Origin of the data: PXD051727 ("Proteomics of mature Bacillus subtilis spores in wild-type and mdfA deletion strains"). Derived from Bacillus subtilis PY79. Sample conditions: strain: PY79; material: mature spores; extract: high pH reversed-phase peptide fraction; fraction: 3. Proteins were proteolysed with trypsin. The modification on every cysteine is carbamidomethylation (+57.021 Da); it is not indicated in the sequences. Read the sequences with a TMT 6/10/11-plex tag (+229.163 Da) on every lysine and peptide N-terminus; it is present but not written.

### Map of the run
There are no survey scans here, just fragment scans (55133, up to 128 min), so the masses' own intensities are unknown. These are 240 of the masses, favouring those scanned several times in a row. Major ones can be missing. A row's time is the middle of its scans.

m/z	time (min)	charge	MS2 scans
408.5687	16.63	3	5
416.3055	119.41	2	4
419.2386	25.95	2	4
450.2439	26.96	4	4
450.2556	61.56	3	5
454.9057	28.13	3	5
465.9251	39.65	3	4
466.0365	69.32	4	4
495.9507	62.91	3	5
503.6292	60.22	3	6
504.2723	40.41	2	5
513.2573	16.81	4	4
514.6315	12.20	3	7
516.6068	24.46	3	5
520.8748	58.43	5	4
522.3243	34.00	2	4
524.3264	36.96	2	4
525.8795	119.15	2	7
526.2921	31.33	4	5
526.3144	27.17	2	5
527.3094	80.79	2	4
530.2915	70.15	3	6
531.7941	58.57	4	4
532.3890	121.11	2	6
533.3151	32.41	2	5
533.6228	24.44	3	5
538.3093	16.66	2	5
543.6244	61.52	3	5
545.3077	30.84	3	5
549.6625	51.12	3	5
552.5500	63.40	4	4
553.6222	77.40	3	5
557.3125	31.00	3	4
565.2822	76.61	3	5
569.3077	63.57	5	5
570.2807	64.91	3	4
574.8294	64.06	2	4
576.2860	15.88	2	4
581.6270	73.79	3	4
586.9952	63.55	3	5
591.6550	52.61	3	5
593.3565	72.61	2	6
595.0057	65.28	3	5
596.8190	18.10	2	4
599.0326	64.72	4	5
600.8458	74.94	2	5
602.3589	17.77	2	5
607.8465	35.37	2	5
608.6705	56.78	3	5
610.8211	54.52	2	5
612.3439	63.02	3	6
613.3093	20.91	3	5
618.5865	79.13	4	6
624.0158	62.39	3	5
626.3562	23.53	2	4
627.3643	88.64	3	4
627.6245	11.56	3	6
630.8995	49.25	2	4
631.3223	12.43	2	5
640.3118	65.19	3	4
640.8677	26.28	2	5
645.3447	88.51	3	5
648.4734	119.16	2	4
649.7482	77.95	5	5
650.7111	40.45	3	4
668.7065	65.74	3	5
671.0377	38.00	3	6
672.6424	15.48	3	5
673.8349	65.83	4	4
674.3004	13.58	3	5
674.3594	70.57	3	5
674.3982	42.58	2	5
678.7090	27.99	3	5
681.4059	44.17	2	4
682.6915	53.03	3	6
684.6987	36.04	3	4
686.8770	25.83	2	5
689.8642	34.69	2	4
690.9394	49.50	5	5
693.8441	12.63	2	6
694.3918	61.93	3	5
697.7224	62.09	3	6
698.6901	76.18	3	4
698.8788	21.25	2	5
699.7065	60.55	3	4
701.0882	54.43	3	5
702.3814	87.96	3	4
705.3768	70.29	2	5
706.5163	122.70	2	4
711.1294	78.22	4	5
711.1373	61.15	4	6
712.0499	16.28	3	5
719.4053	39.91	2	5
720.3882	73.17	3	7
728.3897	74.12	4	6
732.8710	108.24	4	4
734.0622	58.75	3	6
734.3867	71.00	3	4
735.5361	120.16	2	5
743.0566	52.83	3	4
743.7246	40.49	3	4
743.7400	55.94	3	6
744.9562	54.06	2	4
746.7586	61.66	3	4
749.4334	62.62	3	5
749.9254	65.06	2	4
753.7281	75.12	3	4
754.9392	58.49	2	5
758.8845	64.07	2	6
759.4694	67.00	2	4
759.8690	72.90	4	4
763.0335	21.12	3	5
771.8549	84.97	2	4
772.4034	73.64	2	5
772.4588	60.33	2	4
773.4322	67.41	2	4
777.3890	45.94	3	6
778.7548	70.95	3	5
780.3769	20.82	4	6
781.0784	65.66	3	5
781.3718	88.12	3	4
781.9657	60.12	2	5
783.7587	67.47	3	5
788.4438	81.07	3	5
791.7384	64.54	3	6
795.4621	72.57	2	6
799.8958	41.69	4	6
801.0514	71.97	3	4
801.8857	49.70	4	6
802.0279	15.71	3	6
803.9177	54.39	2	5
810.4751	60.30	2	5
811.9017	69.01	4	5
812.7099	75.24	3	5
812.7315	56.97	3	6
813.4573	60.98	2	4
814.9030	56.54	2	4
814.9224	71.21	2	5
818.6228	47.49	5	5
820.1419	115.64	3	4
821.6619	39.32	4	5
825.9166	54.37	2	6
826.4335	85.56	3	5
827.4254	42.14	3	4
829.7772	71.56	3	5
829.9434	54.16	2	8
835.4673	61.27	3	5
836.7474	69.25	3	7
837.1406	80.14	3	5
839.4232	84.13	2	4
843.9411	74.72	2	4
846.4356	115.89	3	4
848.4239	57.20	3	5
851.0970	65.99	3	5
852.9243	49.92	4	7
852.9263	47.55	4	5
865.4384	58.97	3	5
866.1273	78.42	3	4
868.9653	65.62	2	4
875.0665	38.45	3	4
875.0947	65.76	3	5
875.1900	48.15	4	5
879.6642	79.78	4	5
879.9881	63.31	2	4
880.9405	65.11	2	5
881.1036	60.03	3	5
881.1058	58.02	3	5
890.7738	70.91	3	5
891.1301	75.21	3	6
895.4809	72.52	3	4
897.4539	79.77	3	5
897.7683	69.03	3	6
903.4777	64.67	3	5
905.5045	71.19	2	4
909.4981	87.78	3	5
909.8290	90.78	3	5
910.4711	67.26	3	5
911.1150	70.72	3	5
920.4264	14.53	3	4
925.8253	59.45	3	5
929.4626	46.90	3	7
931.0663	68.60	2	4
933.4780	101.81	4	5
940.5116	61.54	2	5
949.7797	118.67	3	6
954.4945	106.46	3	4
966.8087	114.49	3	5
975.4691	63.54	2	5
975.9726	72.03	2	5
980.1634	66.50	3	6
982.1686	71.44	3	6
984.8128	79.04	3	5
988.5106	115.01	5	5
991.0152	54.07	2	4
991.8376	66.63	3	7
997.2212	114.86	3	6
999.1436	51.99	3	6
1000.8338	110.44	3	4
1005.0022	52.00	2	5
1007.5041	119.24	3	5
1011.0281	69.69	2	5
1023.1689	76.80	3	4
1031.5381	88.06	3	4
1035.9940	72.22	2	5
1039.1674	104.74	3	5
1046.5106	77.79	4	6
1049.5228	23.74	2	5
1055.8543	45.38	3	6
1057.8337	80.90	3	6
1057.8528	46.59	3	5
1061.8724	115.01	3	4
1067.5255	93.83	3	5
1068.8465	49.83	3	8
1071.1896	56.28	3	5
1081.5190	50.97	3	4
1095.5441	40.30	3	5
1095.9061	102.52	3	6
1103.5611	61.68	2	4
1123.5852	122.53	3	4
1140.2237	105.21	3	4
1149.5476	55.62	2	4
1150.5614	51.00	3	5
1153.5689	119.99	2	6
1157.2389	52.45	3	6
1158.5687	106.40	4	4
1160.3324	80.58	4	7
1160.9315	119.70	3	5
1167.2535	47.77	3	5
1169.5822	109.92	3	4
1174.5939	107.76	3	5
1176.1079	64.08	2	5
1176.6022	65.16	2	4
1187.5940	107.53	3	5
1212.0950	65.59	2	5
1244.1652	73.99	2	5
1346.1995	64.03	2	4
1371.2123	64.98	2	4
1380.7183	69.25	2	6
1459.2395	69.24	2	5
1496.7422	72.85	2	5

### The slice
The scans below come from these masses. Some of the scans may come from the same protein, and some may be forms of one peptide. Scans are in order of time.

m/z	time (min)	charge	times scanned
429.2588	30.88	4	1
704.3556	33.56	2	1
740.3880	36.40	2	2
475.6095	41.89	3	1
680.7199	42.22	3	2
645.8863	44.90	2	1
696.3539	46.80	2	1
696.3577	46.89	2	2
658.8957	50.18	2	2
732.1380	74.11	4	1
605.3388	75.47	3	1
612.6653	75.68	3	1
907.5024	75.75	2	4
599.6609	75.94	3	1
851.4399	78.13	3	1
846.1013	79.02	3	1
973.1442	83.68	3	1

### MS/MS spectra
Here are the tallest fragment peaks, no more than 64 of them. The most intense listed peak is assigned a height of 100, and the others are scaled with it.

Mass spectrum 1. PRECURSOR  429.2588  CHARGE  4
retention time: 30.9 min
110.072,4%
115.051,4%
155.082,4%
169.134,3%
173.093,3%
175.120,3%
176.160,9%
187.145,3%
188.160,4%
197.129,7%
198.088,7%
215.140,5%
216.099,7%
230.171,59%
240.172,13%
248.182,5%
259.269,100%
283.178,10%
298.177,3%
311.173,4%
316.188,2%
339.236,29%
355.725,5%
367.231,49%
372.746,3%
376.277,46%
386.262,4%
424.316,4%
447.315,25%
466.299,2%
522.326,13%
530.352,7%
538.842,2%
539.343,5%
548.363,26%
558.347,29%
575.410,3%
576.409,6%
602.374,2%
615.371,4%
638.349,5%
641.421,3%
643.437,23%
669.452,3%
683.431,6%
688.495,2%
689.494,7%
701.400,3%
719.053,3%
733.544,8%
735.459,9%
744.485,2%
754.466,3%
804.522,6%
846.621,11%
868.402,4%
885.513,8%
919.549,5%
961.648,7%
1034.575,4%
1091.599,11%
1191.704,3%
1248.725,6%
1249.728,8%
Fragment assignments:
m/z 376.277: y1 +K
m/z 733.544: y2 +K
m/z 846.621: y3 +L
m/z 961.648: y4 +D
m/z 538.842: y5^2 +D
m/z 1191.704: y6 +D
m/z 1248.725: y7 +G
m/z 367.231: b1 +H
m/z 466.299: b2 +V
m/z 638.349: b4 +GD
m/z 868.402: b6 +DD
m/z 339.236: a1
m/z 110.072: Imm-H
m/z 230.171: whole tag
m/z 1249.728: y7 isotope
Leading candidate: HVGDDDLKK [very strong, 99%]
Source protein: Uncharacterized protein YvdQ (yvdQ, O06998)

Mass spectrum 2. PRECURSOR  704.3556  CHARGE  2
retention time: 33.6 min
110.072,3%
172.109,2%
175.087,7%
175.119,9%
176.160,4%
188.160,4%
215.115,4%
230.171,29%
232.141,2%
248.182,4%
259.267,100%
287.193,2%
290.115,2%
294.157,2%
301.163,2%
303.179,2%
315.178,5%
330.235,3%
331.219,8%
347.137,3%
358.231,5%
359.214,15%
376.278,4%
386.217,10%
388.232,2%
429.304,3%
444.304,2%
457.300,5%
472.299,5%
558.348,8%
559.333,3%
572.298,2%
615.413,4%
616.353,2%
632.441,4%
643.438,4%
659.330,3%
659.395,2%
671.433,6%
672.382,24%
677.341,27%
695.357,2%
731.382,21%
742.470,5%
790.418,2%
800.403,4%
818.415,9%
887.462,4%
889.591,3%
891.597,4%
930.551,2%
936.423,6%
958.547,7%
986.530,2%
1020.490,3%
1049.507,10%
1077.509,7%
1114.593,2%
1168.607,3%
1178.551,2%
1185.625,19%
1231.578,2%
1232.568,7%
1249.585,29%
Fragment assignments:
m/z 175.119: y1 +R
m/z 232.141: y2 +G
m/z 388.232: y4 +GV
m/z 677.341: y6 +SW(ox)
m/z 936.423: y9 +SGD
m/z 1049.507: y10 +I
m/z 359.214: b1 +E
m/z 472.299: b2 +I
m/z 559.333: b3 +S
m/z 616.353: b4 +G
m/z 731.382: b5 +D
m/z 818.415: b6 +S
m/z 1020.490: b7 +W(ox)
m/z 1077.509: b8 +G
m/z 215.115: y2-NH3
m/z 659.330: y6-H2O
m/z 800.403: b6-H2O
m/z 331.219: a1
m/z 444.304: a2
m/z 790.418: a6
m/z 695.357: precursor-H2O^2
m/z 347.137: internal SW(ox)G
m/z 230.171: whole tag
Leading candidate: EISGDSW(ox)GVGR [strong, 90%]
Source protein: Quinol oxidase subunit 1 (qoxB, P34956)

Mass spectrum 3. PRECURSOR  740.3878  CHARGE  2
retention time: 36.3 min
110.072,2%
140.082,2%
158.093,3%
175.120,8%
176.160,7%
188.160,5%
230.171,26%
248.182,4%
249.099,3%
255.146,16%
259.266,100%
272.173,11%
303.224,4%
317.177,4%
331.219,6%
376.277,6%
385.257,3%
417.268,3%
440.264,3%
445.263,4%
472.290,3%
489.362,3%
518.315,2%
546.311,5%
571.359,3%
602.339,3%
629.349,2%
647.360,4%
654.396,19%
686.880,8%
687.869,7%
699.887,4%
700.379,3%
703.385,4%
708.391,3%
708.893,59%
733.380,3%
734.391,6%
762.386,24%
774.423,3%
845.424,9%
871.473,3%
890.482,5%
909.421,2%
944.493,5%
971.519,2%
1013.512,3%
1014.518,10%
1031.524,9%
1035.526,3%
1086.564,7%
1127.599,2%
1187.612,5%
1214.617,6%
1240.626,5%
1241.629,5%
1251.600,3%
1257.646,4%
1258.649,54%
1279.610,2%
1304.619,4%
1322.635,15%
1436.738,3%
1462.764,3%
Fragment assignments:
m/z 175.120: y1 +R
m/z 272.173: y2 +P
m/z 385.257: y3 +I
m/z 472.290: y4 +S
m/z 571.359: y5 +V
m/z 1035.526: y9
m/z 331.219: b1 +T
m/z 445.263: b2 +N
m/z 546.311: b3 +T
m/z 647.360: b4 +T
m/z 762.386: b5 +D
m/z 909.421: b6 +M(ox)
m/z 158.093: y1-NH3
m/z 255.146: y2-NH3
m/z 654.396: y6-CH4SO
m/z 700.379: y6-H2O
m/z 971.519: y9-CH4SO
m/z 629.349: b4-H2O
m/z 845.424: b6-CH4SO
m/z 944.493: b7-CH4SO
m/z 1031.524: b8-CH4SO
m/z 303.224: a1
m/z 417.268: a2
m/z 518.315: a3
m/z 734.391: a5
m/z 708.391: precursor-CH4SO^2
m/z 230.171: whole tag
Leading candidate: TNTTDM(ox)VSIPR [very strong, 99%]
Source protein: Polyisoprenyl-teichoic acid--peptidoglycan teichoic acid transferase TagU (tagU, Q02115)

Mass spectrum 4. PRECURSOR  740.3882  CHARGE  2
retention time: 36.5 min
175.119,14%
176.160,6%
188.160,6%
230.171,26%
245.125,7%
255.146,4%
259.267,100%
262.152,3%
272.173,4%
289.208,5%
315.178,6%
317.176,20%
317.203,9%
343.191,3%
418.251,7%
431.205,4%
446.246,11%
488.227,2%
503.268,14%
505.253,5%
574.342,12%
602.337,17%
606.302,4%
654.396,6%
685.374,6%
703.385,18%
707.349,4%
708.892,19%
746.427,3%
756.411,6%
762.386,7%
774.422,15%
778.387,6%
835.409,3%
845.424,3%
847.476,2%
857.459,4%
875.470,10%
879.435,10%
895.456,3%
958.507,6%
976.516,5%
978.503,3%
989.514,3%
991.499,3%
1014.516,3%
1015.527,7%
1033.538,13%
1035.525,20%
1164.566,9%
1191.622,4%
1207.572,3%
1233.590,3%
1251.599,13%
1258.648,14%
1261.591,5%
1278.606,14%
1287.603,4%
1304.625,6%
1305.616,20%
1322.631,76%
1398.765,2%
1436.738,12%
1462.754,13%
Same precursor as scan 3 and at about the same time. Recurring here: scan 3's b5, y1, y2 and y9.
Fragment assignments:
m/z 175.119: y1 +R
m/z 272.173: y2 +P
m/z 1035.525: y9
m/z 762.386: b5
m/z 255.146: y2-NH3
m/z 654.396: y6-CH4SO
m/z 845.424: b6-CH4SO
m/z 230.171: whole tag
Leading candidate: TNTTDM(ox)VSIPR [strong, 90%]
Source protein: Polyisoprenyl-teichoic acid--peptidoglycan teichoic acid transferase TagU (tagU, Q02115)

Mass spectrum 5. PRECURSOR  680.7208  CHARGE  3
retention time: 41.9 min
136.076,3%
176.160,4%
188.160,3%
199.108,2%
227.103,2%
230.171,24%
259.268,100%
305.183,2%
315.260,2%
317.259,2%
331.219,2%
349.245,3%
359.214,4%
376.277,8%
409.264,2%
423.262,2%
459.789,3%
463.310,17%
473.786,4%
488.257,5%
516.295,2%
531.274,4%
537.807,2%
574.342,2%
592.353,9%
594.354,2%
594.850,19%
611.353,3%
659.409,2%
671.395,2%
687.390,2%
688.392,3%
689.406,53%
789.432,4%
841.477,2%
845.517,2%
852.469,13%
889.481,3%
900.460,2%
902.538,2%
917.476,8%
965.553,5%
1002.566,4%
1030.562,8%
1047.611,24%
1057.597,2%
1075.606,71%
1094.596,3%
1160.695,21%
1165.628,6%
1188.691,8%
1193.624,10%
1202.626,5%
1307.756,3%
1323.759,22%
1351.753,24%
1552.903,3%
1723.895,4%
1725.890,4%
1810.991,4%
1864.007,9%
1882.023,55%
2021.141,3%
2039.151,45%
Fragment assignments:
m/z 376.277: y1 +K
m/z 463.310: y2 +S
m/z 592.353: y3 +E
m/z 689.406: y4 +P
m/z 852.469: y5 +Y
m/z 965.553: y6 +L
m/z 1094.596: y7 +E
m/z 1552.903: y9 +KT
m/z 841.477: y10^2 +E
m/z 359.214: b1 +E
m/z 488.257: b2 +E
m/z 845.517: b3 +K
m/z 423.262: b3^2
m/z 473.786: b4^2 +T
m/z 1075.606: b5 +E
m/z 1188.691: b6 +L
m/z 594.850: b6^2
m/z 1351.753: b7 +Y
m/z 789.432: b9^2 +PE
m/z 574.342: y3-H2O
m/z 671.395: y4-H2O
m/z 1057.597: b5-H2O
m/z 331.219: a1
m/z 1047.611: a5
m/z 1160.695: a6
m/z 1323.759: a7
m/z 136.076: Imm-Y
m/z 230.171: whole tag
Leading candidate: EEKTELYPESK [very strong, 99%]
Source protein: Quinol oxidase subunit 1 (qoxB, P34956)

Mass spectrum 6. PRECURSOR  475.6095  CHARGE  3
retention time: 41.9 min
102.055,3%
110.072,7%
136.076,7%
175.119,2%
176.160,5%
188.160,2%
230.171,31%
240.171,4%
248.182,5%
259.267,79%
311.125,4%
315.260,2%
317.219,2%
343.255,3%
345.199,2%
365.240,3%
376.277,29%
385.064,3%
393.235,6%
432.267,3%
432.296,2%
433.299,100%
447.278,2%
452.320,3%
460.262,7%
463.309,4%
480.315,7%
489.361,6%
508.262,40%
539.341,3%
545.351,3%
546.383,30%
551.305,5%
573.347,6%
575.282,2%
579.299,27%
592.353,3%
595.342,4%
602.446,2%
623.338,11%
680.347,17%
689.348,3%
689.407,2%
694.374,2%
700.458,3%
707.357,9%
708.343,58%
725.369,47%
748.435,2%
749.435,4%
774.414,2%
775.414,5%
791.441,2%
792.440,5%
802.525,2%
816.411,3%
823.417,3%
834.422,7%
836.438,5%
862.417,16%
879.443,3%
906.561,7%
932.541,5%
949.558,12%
Against scan 5, the neutral mass is about 615.33 Da lighter. Shared peaks include that scan's y1, y2, y3 and y4. Shifted by that mass: scan 5's b5 to 460.262 (b2 here), b6 to 573.347 (b3 here).
Fragment assignments:
m/z 376.277: y1 +K
m/z 463.309: y2 +S
m/z 592.353: y3 +E
m/z 689.407: y4 +P
m/z 460.262: b2 +TE
m/z 573.347: b3 +L
m/z 432.267: a2
m/z 545.351: a3
m/z 102.055: Imm-E
m/z 136.076: Imm-Y
m/z 230.171: whole tag
Leading candidate: TELYPESK [strong, 90%]
Source protein: Quinol oxidase subunit 1 (qoxB, P34956)

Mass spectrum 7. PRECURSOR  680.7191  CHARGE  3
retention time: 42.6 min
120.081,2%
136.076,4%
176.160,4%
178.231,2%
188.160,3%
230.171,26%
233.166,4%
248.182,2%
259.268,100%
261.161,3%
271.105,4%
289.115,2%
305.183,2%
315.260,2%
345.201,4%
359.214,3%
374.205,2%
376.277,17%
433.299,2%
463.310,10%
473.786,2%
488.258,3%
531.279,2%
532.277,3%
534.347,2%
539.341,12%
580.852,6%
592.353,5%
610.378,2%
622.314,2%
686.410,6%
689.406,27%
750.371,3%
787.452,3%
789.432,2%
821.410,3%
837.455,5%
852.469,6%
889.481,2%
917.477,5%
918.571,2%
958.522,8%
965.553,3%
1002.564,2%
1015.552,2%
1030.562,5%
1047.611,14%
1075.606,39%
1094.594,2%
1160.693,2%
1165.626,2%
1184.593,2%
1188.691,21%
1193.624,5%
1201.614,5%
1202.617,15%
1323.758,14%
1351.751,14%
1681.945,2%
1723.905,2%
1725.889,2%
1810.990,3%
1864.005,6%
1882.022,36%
The same precursor as scan 5. The peaks in common include scan 5's b9^2, y1, y2, y3, y4, y5, y6 and y7.
Fragment assignments:
m/z 376.277: y1 +K
m/z 463.310: y2 +S
m/z 592.353: y3 +E
m/z 689.406: y4 +P
m/z 852.469: y5 +Y
m/z 965.553: y6 +L
m/z 1094.594: y7 +E
m/z 1681.945: y10 +EKT
m/z 359.214: b1 +E
m/z 488.258: b2 +E
m/z 473.786: b4^2 +KT
m/z 1075.606: b5 +E
m/z 1188.691: b6 +L
m/z 1351.751: b7 +Y
m/z 789.432: b9^2 +PE
m/z 1047.611: a5
m/z 1160.693: a6
m/z 1323.758: a7
m/z 136.076: Imm-Y
m/z 230.171: whole tag
Leading candidate: EEKTELYPESK [very strong, 99%]
Source protein: Quinol oxidase subunit 1 (qoxB, P34956)

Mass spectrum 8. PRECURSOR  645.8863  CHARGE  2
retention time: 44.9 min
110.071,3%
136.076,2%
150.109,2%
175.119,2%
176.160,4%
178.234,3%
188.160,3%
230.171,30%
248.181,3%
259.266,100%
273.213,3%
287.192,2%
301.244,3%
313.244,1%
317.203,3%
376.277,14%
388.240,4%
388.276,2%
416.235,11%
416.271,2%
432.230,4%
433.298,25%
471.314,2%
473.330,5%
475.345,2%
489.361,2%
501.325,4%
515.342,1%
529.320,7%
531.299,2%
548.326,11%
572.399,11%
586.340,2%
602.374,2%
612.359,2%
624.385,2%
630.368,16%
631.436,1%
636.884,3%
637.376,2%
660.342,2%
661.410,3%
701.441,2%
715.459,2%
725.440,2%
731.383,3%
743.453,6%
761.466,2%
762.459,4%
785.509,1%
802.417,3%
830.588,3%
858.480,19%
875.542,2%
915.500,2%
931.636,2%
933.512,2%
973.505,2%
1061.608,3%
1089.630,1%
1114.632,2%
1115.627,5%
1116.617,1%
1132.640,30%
Fragment assignments:
m/z 376.277: y1 +K
m/z 433.298: y2 +G
m/z 548.326: y3 +N(deam)
m/z 661.410: y4 +L
m/z 762.459: y5 +T
m/z 875.542: y6 +I
m/z 287.192: b1 +G
m/z 416.235: b2 +E
m/z 529.320: b3 +I
m/z 630.368: b4 +T
m/z 743.453: b5 +L
m/z 858.480: b6 +N(deam)
m/z 915.500: b7 +G
m/z 416.271: y2-NH3
m/z 531.299: y3-NH3
m/z 612.359: b4-H2O
m/z 725.440: b5-H2O
m/z 388.240: a2
m/z 501.325: a3
m/z 602.374: a4
m/z 715.459: a5
m/z 636.884: precursor-H2O^2
m/z 637.376: precursor-NH3^2
m/z 230.171: whole tag
Leading candidate: GEITLN(deam)GK [very strong, 99%]
Source protein: Polyisoprenyl-teichoic acid--peptidoglycan teichoic acid transferase TagU (tagU, Q02115)

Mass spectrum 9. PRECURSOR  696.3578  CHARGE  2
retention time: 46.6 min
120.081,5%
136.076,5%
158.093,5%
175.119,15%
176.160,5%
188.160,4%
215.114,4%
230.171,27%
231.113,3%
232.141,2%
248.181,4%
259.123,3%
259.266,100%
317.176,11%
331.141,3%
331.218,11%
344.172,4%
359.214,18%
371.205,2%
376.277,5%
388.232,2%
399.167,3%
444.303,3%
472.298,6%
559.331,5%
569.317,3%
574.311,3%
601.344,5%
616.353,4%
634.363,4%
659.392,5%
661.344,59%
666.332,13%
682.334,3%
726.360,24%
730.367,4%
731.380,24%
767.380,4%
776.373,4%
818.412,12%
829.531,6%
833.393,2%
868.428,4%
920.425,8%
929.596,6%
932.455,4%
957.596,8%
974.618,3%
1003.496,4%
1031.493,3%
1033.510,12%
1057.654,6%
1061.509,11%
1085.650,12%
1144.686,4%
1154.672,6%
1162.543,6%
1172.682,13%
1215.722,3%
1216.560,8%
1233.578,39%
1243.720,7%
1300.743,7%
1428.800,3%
Against scan 2, the neutral mass is about 16.00 Da lighter. Shared peaks include that scan's b2, b3, b4, b5, b6, y1, y2 and y4. Shifted by that mass: that scan's b8 to 1061.509, y6 to 661.344, y9 to 920.425, y10 to 1033.510.
Fragment assignments:
m/z 175.119: y1 +R
m/z 232.141: y2 +G
m/z 388.232: y4 +GV
m/z 574.311: y5 +W
m/z 661.344: y6 +S
m/z 776.373: y7 +D
m/z 833.393: y8 +G
m/z 920.425: y9 +S
m/z 1033.510: y10 +I
m/z 359.214: b1 +E
m/z 472.298: b2 +I
m/z 559.331: b3 +S
m/z 616.353: b4 +G
m/z 731.380: b5 +D
m/z 818.412: b6 +S
m/z 1061.509: b8 +WG
m/z 158.093: y1-NH3
m/z 215.114: y2-NH3
m/z 371.205: y4-NH3
m/z 331.218: a1
m/z 444.303: a2
m/z 331.141: internal SWG
m/z 230.171: whole tag
Leading candidate: EISGDSWGVGR [very strong, 99%]
Source protein: Quinol oxidase subunit 1 (qoxB, P34956)

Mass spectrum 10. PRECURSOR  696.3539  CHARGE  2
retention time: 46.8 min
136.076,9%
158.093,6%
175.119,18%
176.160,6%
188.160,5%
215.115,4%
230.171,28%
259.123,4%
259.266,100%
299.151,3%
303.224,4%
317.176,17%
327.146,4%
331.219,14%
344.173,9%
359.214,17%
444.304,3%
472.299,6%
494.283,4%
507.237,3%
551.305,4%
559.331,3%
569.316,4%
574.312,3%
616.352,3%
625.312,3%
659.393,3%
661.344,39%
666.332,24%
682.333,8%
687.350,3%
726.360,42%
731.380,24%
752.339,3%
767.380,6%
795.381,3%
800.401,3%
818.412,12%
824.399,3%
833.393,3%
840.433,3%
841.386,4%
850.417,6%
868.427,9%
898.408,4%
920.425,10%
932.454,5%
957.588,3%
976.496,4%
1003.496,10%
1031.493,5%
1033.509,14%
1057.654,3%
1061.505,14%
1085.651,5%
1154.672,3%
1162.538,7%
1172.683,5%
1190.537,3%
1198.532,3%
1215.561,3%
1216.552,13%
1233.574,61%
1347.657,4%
The same precursor as scan 9 and at about the same time. Recurring here: that scan's b6, b8, y1, y5, y6, y8, y9 and y10.
Fragment assignments:
m/z 175.119: y1 +R
m/z 574.312: y5
m/z 661.344: y6 +S
m/z 833.393: y8 +GD
m/z 920.425: y9 +S
m/z 1033.509: y10 +I
m/z 359.214: b1 +E
m/z 472.299: b2 +I
m/z 559.331: b3 +S
m/z 616.352: b4 +G
m/z 731.380: b5 +D
m/z 818.412: b6 +S
m/z 1061.505: b8 +WG
m/z 158.093: y1-NH3
m/z 215.115: y2-NH3
m/z 800.401: b6-H2O
m/z 331.219: a1
m/z 444.304: a2
m/z 687.350: precursor-H2O^2
m/z 230.171: whole tag
Leading candidate: EISGDSWGVGR [strong, 90%]
Source protein: Quinol oxidase subunit 1 (qoxB, P34956)

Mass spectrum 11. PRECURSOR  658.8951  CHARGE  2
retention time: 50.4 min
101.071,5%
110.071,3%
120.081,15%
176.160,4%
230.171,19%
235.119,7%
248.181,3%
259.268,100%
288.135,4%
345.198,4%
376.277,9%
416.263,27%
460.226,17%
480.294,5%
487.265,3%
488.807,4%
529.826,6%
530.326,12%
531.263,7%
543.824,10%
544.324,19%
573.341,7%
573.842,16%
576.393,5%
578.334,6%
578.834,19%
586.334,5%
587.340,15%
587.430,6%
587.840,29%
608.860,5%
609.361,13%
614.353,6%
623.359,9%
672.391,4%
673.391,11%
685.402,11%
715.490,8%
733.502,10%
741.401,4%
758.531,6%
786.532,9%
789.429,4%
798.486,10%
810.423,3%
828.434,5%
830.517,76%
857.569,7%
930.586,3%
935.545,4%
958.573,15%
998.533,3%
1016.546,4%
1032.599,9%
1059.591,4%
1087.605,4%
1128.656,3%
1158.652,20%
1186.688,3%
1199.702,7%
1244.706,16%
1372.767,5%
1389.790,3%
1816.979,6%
Fragment assignments:
m/z 376.277: y1 +K
m/z 576.393: y3 +SI
m/z 786.532: y5 +PL
m/z 857.569: y6 +A
m/z 345.198: b1 +D
m/z 460.226: b2 +D
m/z 531.263: b3 +A
m/z 741.401: b5 +PL
m/z 828.434: b6 +S
m/z 810.423: b6-H2O
m/z 230.171: whole tag
Leading candidate: DDAPLSIK [strong, 90%]
Source protein: L-Ala--D-Glu endopeptidase (lytH, O32130)

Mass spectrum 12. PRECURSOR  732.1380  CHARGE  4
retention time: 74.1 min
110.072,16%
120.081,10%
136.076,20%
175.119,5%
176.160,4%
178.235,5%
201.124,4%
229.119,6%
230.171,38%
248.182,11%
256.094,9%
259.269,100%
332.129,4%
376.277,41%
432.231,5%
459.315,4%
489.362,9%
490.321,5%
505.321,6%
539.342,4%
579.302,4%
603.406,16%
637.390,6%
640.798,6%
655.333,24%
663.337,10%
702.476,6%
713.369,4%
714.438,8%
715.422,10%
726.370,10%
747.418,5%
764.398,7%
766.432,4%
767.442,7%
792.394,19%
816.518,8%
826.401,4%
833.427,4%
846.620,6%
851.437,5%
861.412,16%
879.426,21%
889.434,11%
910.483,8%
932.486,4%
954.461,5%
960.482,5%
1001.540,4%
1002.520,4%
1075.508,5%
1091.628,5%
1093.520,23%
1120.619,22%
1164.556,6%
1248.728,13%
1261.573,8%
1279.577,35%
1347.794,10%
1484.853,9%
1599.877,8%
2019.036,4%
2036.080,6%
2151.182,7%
Fragment assignments:
m/z 376.277: y1 +K
m/z 846.620: y3 +LK
m/z 1248.728: y7
m/z 1347.794: y8 +V
m/z 1484.853: y9 +H
m/z 663.337: b4
m/z 826.401: b5 +Y
m/z 954.461: b6 +Q
m/z 110.072: Imm-H
m/z 136.076: Imm-Y
m/z 230.171: whole tag
Leading candidate: M(diox)VGNYQM(ox)LLNHVGDDDLKK [weak, 40%]
Source protein: Uncharacterized protein YvdQ (yvdQ, O06998), if the peptide is right

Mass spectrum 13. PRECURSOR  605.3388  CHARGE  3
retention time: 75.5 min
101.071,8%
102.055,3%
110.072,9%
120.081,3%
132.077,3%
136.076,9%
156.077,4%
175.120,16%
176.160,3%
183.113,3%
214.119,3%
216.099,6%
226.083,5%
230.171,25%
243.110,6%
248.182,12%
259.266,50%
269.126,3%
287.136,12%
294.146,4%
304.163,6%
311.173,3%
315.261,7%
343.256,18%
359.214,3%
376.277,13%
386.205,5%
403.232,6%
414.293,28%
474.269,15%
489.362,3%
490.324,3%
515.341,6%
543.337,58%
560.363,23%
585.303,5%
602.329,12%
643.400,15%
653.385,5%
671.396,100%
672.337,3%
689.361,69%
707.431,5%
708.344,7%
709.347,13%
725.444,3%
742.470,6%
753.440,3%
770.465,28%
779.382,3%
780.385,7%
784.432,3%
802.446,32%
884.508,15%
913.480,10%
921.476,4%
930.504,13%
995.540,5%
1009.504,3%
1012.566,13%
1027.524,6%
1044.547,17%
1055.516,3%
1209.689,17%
Fragment assignments:
m/z 175.120: y1 +R
m/z 304.163: y2 +E
m/z 403.232: y3 +V
m/z 474.269: y4 +A
m/z 602.329: y5 +Q
m/z 689.361: y6 +S
m/z 802.446: y7 +L
m/z 930.504: y8 +Q
m/z 1044.547: y9 +N
m/z 343.256: b1 +I
m/z 414.293: b2 +A
m/z 543.337: b3 +E
m/z 671.396: b4 +Q
m/z 770.465: b5 +V
m/z 884.508: b6 +N
m/z 1012.566: b7 +Q
m/z 287.136: y2-NH3
m/z 386.205: y3-NH3
m/z 585.303: y5-NH3
m/z 672.337: y6-NH3
m/z 784.432: y7-H2O
m/z 913.480: y8-NH3
m/z 1027.524: y9-NH3
m/z 653.385: b4-H2O
m/z 753.440: b5-NH3
m/z 995.540: b7-NH3
m/z 315.261: a1
m/z 515.341: a3
m/z 643.400: a4
m/z 742.470: a5
m/z 214.119: internal VN
m/z 216.099: internal SQ
m/z 243.110: internal NQ
m/z 101.071: Imm-Q
m/z 102.055: Imm-E
m/z 230.171: whole tag
Leading candidate: IAEQVNQLSQAVER [very strong, 99%]
Source protein: Protein YxeE (yxeE, P54944)

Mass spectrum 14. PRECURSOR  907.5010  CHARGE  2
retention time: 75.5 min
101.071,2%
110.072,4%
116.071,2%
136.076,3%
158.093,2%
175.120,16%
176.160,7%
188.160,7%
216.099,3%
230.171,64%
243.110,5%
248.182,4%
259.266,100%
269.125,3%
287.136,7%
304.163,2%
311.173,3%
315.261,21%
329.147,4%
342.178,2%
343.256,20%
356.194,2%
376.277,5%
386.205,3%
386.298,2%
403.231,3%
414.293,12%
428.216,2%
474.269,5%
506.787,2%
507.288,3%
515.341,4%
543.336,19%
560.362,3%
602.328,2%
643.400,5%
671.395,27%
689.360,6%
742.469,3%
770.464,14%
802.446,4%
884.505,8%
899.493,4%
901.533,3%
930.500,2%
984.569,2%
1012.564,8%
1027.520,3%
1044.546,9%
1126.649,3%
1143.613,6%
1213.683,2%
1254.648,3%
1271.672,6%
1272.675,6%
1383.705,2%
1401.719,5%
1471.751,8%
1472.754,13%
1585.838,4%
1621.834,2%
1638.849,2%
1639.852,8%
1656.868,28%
The same neutral mass as scan 13, at another charge and at about the same time. Recurring here: that scan's y2, y3, y4, y5, y6, y7, y8 and y9.
Fragment assignments:
m/z 175.120: y1 +R
m/z 304.163: y2 +E
m/z 403.231: y3 +V
m/z 474.269: y4 +A
m/z 602.328: y5 +Q
m/z 689.360: y6 +S
m/z 802.446: y7 +L
m/z 930.500: y8 +Q
m/z 1044.546: y9 +N
m/z 1143.613: y10 +V
m/z 1271.672: y11 +Q
m/z 1471.751: y13 +AE
m/z 343.256: b1 +I
m/z 414.293: b2 +A
m/z 543.336: b3 +E
m/z 671.395: b4 +Q
m/z 770.464: b5 +V
m/z 884.505: b6 +N
m/z 1012.564: b7 +Q
m/z 158.093: y1-NH3
m/z 287.136: y2-NH3
m/z 386.205: y3-NH3
m/z 1027.520: y9-NH3
m/z 1254.648: y11-NH3
m/z 315.261: a1
m/z 386.298: a2
m/z 515.341: a3
m/z 643.400: a4
m/z 742.469: a5
m/z 984.569: a7
m/z 216.099: internal SQ
m/z 243.110: internal NQ
m/z 329.147: internal AEQ
m/z 342.178: internal QVN
m/z 356.194: internal NQL
m/z 428.216: internal AEQV
m/z 101.071: Imm-Q
m/z 230.171: whole tag
m/z 1272.675: y11 isotope
m/z 1472.754: y13 isotope
Leading candidate: IAEQVNQLSQAVER [very strong, 99%]
Source protein: Protein YxeE (yxeE, P54944)

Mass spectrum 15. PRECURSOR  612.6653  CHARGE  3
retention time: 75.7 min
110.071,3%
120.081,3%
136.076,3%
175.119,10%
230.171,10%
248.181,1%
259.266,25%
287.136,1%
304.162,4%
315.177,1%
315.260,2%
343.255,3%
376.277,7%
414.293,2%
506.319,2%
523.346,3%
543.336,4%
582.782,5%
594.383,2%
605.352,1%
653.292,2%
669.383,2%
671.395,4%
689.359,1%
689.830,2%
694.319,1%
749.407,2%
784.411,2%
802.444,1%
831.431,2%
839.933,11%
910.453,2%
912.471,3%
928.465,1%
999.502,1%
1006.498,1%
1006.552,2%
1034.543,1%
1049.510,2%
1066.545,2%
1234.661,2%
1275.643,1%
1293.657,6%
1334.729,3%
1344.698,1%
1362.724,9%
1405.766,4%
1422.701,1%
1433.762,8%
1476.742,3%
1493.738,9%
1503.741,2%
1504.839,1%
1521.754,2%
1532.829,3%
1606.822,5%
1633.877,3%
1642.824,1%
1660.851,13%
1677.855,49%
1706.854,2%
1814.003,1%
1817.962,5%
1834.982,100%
Fragment assignments: no assignments
Leading candidate: unidentified

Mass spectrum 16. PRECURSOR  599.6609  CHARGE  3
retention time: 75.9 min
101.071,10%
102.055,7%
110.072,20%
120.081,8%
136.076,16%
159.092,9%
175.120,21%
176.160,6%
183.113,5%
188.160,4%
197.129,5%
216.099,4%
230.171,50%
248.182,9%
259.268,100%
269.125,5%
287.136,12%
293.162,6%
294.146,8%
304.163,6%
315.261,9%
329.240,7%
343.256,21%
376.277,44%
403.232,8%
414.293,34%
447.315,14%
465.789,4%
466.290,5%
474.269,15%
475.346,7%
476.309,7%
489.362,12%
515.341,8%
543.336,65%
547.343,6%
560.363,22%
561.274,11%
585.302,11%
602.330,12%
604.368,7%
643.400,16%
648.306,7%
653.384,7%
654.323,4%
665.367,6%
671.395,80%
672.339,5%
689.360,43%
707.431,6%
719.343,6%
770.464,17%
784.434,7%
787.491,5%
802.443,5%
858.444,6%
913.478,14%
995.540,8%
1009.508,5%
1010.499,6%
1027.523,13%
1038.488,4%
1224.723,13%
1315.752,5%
Fragment assignments:
m/z 175.120: y1 +R
m/z 304.163: y2 +E
m/z 403.232: y3 +V
m/z 474.269: y4 +A
m/z 602.330: y5 +Q
m/z 689.360: y6 +S
m/z 802.443: y7 +L
m/z 913.478: y8 +Q(-nh3)
m/z 1027.523: y9 +N
m/z 343.256: b1 +I
m/z 414.293: b2 +A
m/z 543.336: b3 +E
m/z 671.395: b4 +Q
m/z 770.464: b5 +V
m/z 995.540: b7 +NQ(-nh3)
m/z 287.136: y2-NH3
m/z 585.302: y5-NH3
m/z 672.339: y6-NH3
m/z 784.434: y7-H2O
m/z 1009.508: y9-H2O
m/z 1010.499: y9-NH3
m/z 653.384: b4-H2O
m/z 315.261: a1
m/z 515.341: a3
m/z 643.400: a4
m/z 216.099: internal SQ
m/z 101.071: Imm-Q
m/z 102.055: Imm-E
m/z 230.171: whole tag
Leading candidate: IAEQVNQ(-nh3)LSQAVER [weak, 40%]; or IAEQVN(-nh3)QLSQAVER [very weak, 35%]
These differ only in where the modification sits.
Source protein: Protein YxeE (yxeE, P54944), if the peptide is right

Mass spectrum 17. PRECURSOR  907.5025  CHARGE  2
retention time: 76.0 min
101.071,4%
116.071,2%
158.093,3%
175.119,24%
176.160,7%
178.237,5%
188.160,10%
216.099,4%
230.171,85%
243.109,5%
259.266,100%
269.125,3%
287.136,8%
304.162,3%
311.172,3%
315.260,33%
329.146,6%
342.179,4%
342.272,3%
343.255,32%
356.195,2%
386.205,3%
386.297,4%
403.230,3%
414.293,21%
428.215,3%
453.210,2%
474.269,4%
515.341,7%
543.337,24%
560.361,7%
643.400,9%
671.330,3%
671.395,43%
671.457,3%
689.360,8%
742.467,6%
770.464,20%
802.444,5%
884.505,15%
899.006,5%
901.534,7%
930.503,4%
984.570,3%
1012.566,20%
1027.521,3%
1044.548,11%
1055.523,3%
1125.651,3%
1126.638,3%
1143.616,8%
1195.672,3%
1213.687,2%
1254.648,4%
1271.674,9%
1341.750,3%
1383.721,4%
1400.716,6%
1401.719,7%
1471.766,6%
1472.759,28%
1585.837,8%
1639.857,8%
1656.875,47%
The same precursor as scan 14 and at about the same time. Recurring here: that scan's y4, y6, y7, y8, y9, y10, y11 and y13.
Fragment assignments:
m/z 175.119: y1 +R
m/z 304.162: y2 +E
m/z 403.230: y3 +V
m/z 474.269: y4 +A
m/z 689.360: y6 +SQ
m/z 802.444: y7 +L
m/z 930.503: y8 +Q
m/z 1044.548: y9 +N
m/z 1143.616: y10 +V
m/z 1271.674: y11 +Q
m/z 1400.716: y12 +E
m/z 1471.766: y13 +A
m/z 343.255: b1 +I
m/z 414.293: b2 +A
m/z 543.337: b3 +E
m/z 671.395: b4 +Q
m/z 770.464: b5 +V
m/z 884.505: b6 +N
m/z 1012.566: b7 +Q
m/z 1125.651: b8 +L
m/z 158.093: y1-NH3
m/z 287.136: y2-NH3
m/z 386.205: y3-NH3
m/z 1027.521: y9-NH3
m/z 1254.648: y11-NH3
m/z 315.260: a1
m/z 386.297: a2
m/z 515.341: a3
m/z 643.400: a4
m/z 742.467: a5
m/z 984.570: a7
m/z 216.099: internal SQ
m/z 243.109: internal NQ
m/z 329.146: internal AEQ
m/z 342.179: internal QVN
m/z 356.195: internal NQL
m/z 428.215: internal AEQV
m/z 101.071: Imm-Q
m/z 230.171: whole tag
m/z 1401.719: y12 isotope
Leading candidate: IAEQVNQLSQAVER [very strong, 99%]
Source protein: Protein YxeE (yxeE, P54944)

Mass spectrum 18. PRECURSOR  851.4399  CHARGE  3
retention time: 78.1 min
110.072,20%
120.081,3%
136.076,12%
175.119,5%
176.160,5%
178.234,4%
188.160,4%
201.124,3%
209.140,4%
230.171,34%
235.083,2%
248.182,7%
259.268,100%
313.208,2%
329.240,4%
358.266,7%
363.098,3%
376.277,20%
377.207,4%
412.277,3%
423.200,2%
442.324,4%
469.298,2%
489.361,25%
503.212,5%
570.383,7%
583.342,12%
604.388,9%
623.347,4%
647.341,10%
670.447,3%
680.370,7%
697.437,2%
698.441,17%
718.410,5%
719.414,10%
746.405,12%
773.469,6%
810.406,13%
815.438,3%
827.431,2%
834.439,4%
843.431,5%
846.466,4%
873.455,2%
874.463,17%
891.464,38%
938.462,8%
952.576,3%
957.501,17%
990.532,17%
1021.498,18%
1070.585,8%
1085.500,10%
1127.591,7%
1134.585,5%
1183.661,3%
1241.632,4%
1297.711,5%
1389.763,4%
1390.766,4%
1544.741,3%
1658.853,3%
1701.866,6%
Fragment assignments:
m/z 376.277: y1 +K
m/z 489.361: y2 +L
m/z 604.388: y3 +D
m/z 719.414: y4 +D
m/z 834.439: y5 +D
m/z 891.464: y6 +G
m/z 990.532: y7 +V
m/z 1127.591: y8 +H
m/z 1241.632: y9 +N
m/z 377.207: b1 +M(ox)
m/z 647.341: b4 +VGN
m/z 810.406: b5 +Y
m/z 938.462: b6 +Q
m/z 1085.500: b7 +M(ox)
m/z 358.266: y1-H2O
m/z 873.455: y6-H2O
m/z 412.277: b2-CH4SO
m/z 469.298: b3-CH4SO
m/z 583.342: b4-CH4SO
m/z 746.405: b5-CH4SO
m/z 874.463: b6-CH4SO
m/z 1021.498: b7-CH4SO
m/z 1134.585: b8-CH4SO
m/z 110.072: Imm-H
m/z 136.076: Imm-Y
m/z 230.171: whole tag
Leading candidate: M(ox)VGNYQM(ox)LLNHVGDDDLK [strong, 90%]
Source protein: Uncharacterized protein YvdQ (yvdQ, O06998)

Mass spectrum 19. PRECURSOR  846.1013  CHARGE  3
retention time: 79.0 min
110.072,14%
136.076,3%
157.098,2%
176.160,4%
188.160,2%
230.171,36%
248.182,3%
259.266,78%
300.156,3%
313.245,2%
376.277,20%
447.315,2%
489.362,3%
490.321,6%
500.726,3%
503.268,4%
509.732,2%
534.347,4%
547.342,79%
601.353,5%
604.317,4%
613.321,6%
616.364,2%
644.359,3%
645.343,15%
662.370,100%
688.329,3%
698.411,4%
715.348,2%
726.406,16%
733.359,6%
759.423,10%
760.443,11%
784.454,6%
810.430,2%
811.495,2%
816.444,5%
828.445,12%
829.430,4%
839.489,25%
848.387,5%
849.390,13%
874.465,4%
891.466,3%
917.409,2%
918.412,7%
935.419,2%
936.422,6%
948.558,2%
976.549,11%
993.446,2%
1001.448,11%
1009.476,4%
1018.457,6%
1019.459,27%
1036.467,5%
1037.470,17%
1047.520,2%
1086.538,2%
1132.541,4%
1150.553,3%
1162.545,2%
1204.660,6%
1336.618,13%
Fragment assignments:
m/z 376.277: y1 +K
m/z 489.362: y2 +L
m/z 891.466: y6
m/z 816.444: y5-H2O
m/z 874.465: b6-CH4SO
m/z 110.072: Imm-H
m/z 136.076: Imm-Y
m/z 230.171: whole tag
Leading candidate: M(ox)VGNYQMLLNHVGDDDLK [weak, 45%]; or MVGNYQM(ox)LLNHVGDDDLK [very weak, 15%]
These differ only in where the modification sits.
Source protein: Uncharacterized protein YvdQ (yvdQ, O06998), if the peptide is right

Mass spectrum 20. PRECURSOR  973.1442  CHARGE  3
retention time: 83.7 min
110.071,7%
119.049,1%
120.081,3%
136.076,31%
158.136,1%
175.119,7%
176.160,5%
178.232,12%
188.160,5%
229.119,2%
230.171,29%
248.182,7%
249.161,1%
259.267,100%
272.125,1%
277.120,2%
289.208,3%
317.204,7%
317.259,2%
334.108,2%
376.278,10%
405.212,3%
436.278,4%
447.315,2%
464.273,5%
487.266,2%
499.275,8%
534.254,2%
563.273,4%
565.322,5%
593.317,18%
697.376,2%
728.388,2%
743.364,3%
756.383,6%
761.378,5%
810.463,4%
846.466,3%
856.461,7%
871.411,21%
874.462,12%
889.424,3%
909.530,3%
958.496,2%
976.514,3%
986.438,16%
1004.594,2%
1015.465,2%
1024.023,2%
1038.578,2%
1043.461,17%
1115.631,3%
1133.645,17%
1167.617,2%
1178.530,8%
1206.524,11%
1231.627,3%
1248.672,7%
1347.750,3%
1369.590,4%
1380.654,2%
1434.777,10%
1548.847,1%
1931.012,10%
Fragment assignments:
m/z 175.119: y1 +R
m/z 405.212: y3 +TE
m/z 534.254: y4 +E
m/z 1004.594: y6 +IK
m/z 1133.645: y7 +E
m/z 1248.672: y8 +D
m/z 1347.750: y9 +V
m/z 1434.777: y10 +S
m/z 1931.012: y14
m/z 317.204: b1 +S
m/z 464.273: b2 +F
m/z 593.317: b3 +E
m/z 756.383: b4 +Y
m/z 871.411: b5 +D
m/z 986.438: b6 +N(deam)
m/z 1043.461: b7 +G
m/z 1206.524: b8 +Y
m/z 1369.590: b9 +Y
m/z 1115.631: y7-H2O
m/z 289.208: a1
m/z 436.278: a2
m/z 565.322: a3
m/z 728.388: a4
m/z 1015.465: a7
m/z 1178.530: a8
m/z 277.120: internal FE
m/z 120.081: Imm-F
m/z 136.076: Imm-Y
m/z 230.171: whole tag
Leading candidate: SFEYDN(deam)GYYISVDEIKETER isolated at M+1 [strong, 90%]
Source protein: Quinol oxidase subunit 1 (qoxB, P34956)

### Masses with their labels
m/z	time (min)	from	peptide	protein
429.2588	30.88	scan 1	HVGDDDLKK	yvdQ
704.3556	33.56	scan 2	EISGDSW(ox)GVGR	qoxB
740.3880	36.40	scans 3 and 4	TNTTDM(ox)VSIPR	tagU
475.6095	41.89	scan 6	TELYPESK	qoxB
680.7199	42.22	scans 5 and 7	EEKTELYPESK	qoxB
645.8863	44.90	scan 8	GEITLN(deam)GK	tagU
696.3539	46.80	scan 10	EISGDSWGVGR	qoxB
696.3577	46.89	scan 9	EISGDSWGVGR	qoxB
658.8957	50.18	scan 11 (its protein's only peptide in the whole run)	DDAPLSIK	lytH (rests on one peptide)
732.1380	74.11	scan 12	M(diox)VGNYQM(ox)LLNHVGDDDLKK (only a guess)	yvdQ, if the peptide is right
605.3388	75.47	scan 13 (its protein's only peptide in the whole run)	IAEQVNQLSQAVER	yxeE (rests on one peptide)
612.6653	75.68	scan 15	no label	-
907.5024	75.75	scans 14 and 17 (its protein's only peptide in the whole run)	IAEQVNQLSQAVER	yxeE (rests on one peptide)
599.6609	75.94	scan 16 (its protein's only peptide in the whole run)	IAEQVNQ(-nh3)LSQAVER (only a guess)	yxeE, if the peptide is right (rests on one peptide)
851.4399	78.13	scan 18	M(ox)VGNYQM(ox)LLNHVGDDDLK	yvdQ
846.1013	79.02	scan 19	M(ox)VGNYQMLLNHVGDDDLK (only a guess)	yvdQ, if the peptide is right
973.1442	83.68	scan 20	SFEYDN(deam)GYYISVDEIKETER isolated at M+1	qoxB

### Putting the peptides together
- Scans 1 and 18: 2 peptides of Uncharacterized protein YvdQ (yvdQ, O06998). These scans cover residues 31-49 of its 170 residues. Scans 12 and 19 may belong here too.
- Scans 2, 5, 6, 7, 9, 10 and 20: 4 peptides of Quinol oxidase subunit 1 (qoxB, P34956). These scans cover residues 523-533, 566-576 and 626-645 of its 649 residues.
- Scans 3, 4 and 8: 2 peptides of Polyisoprenyl-teichoic acid--peptidoglycan teichoic acid transferase TagU (tagU, Q02115). These scans cover residues 96-106 and 184-191 of its 306 residues.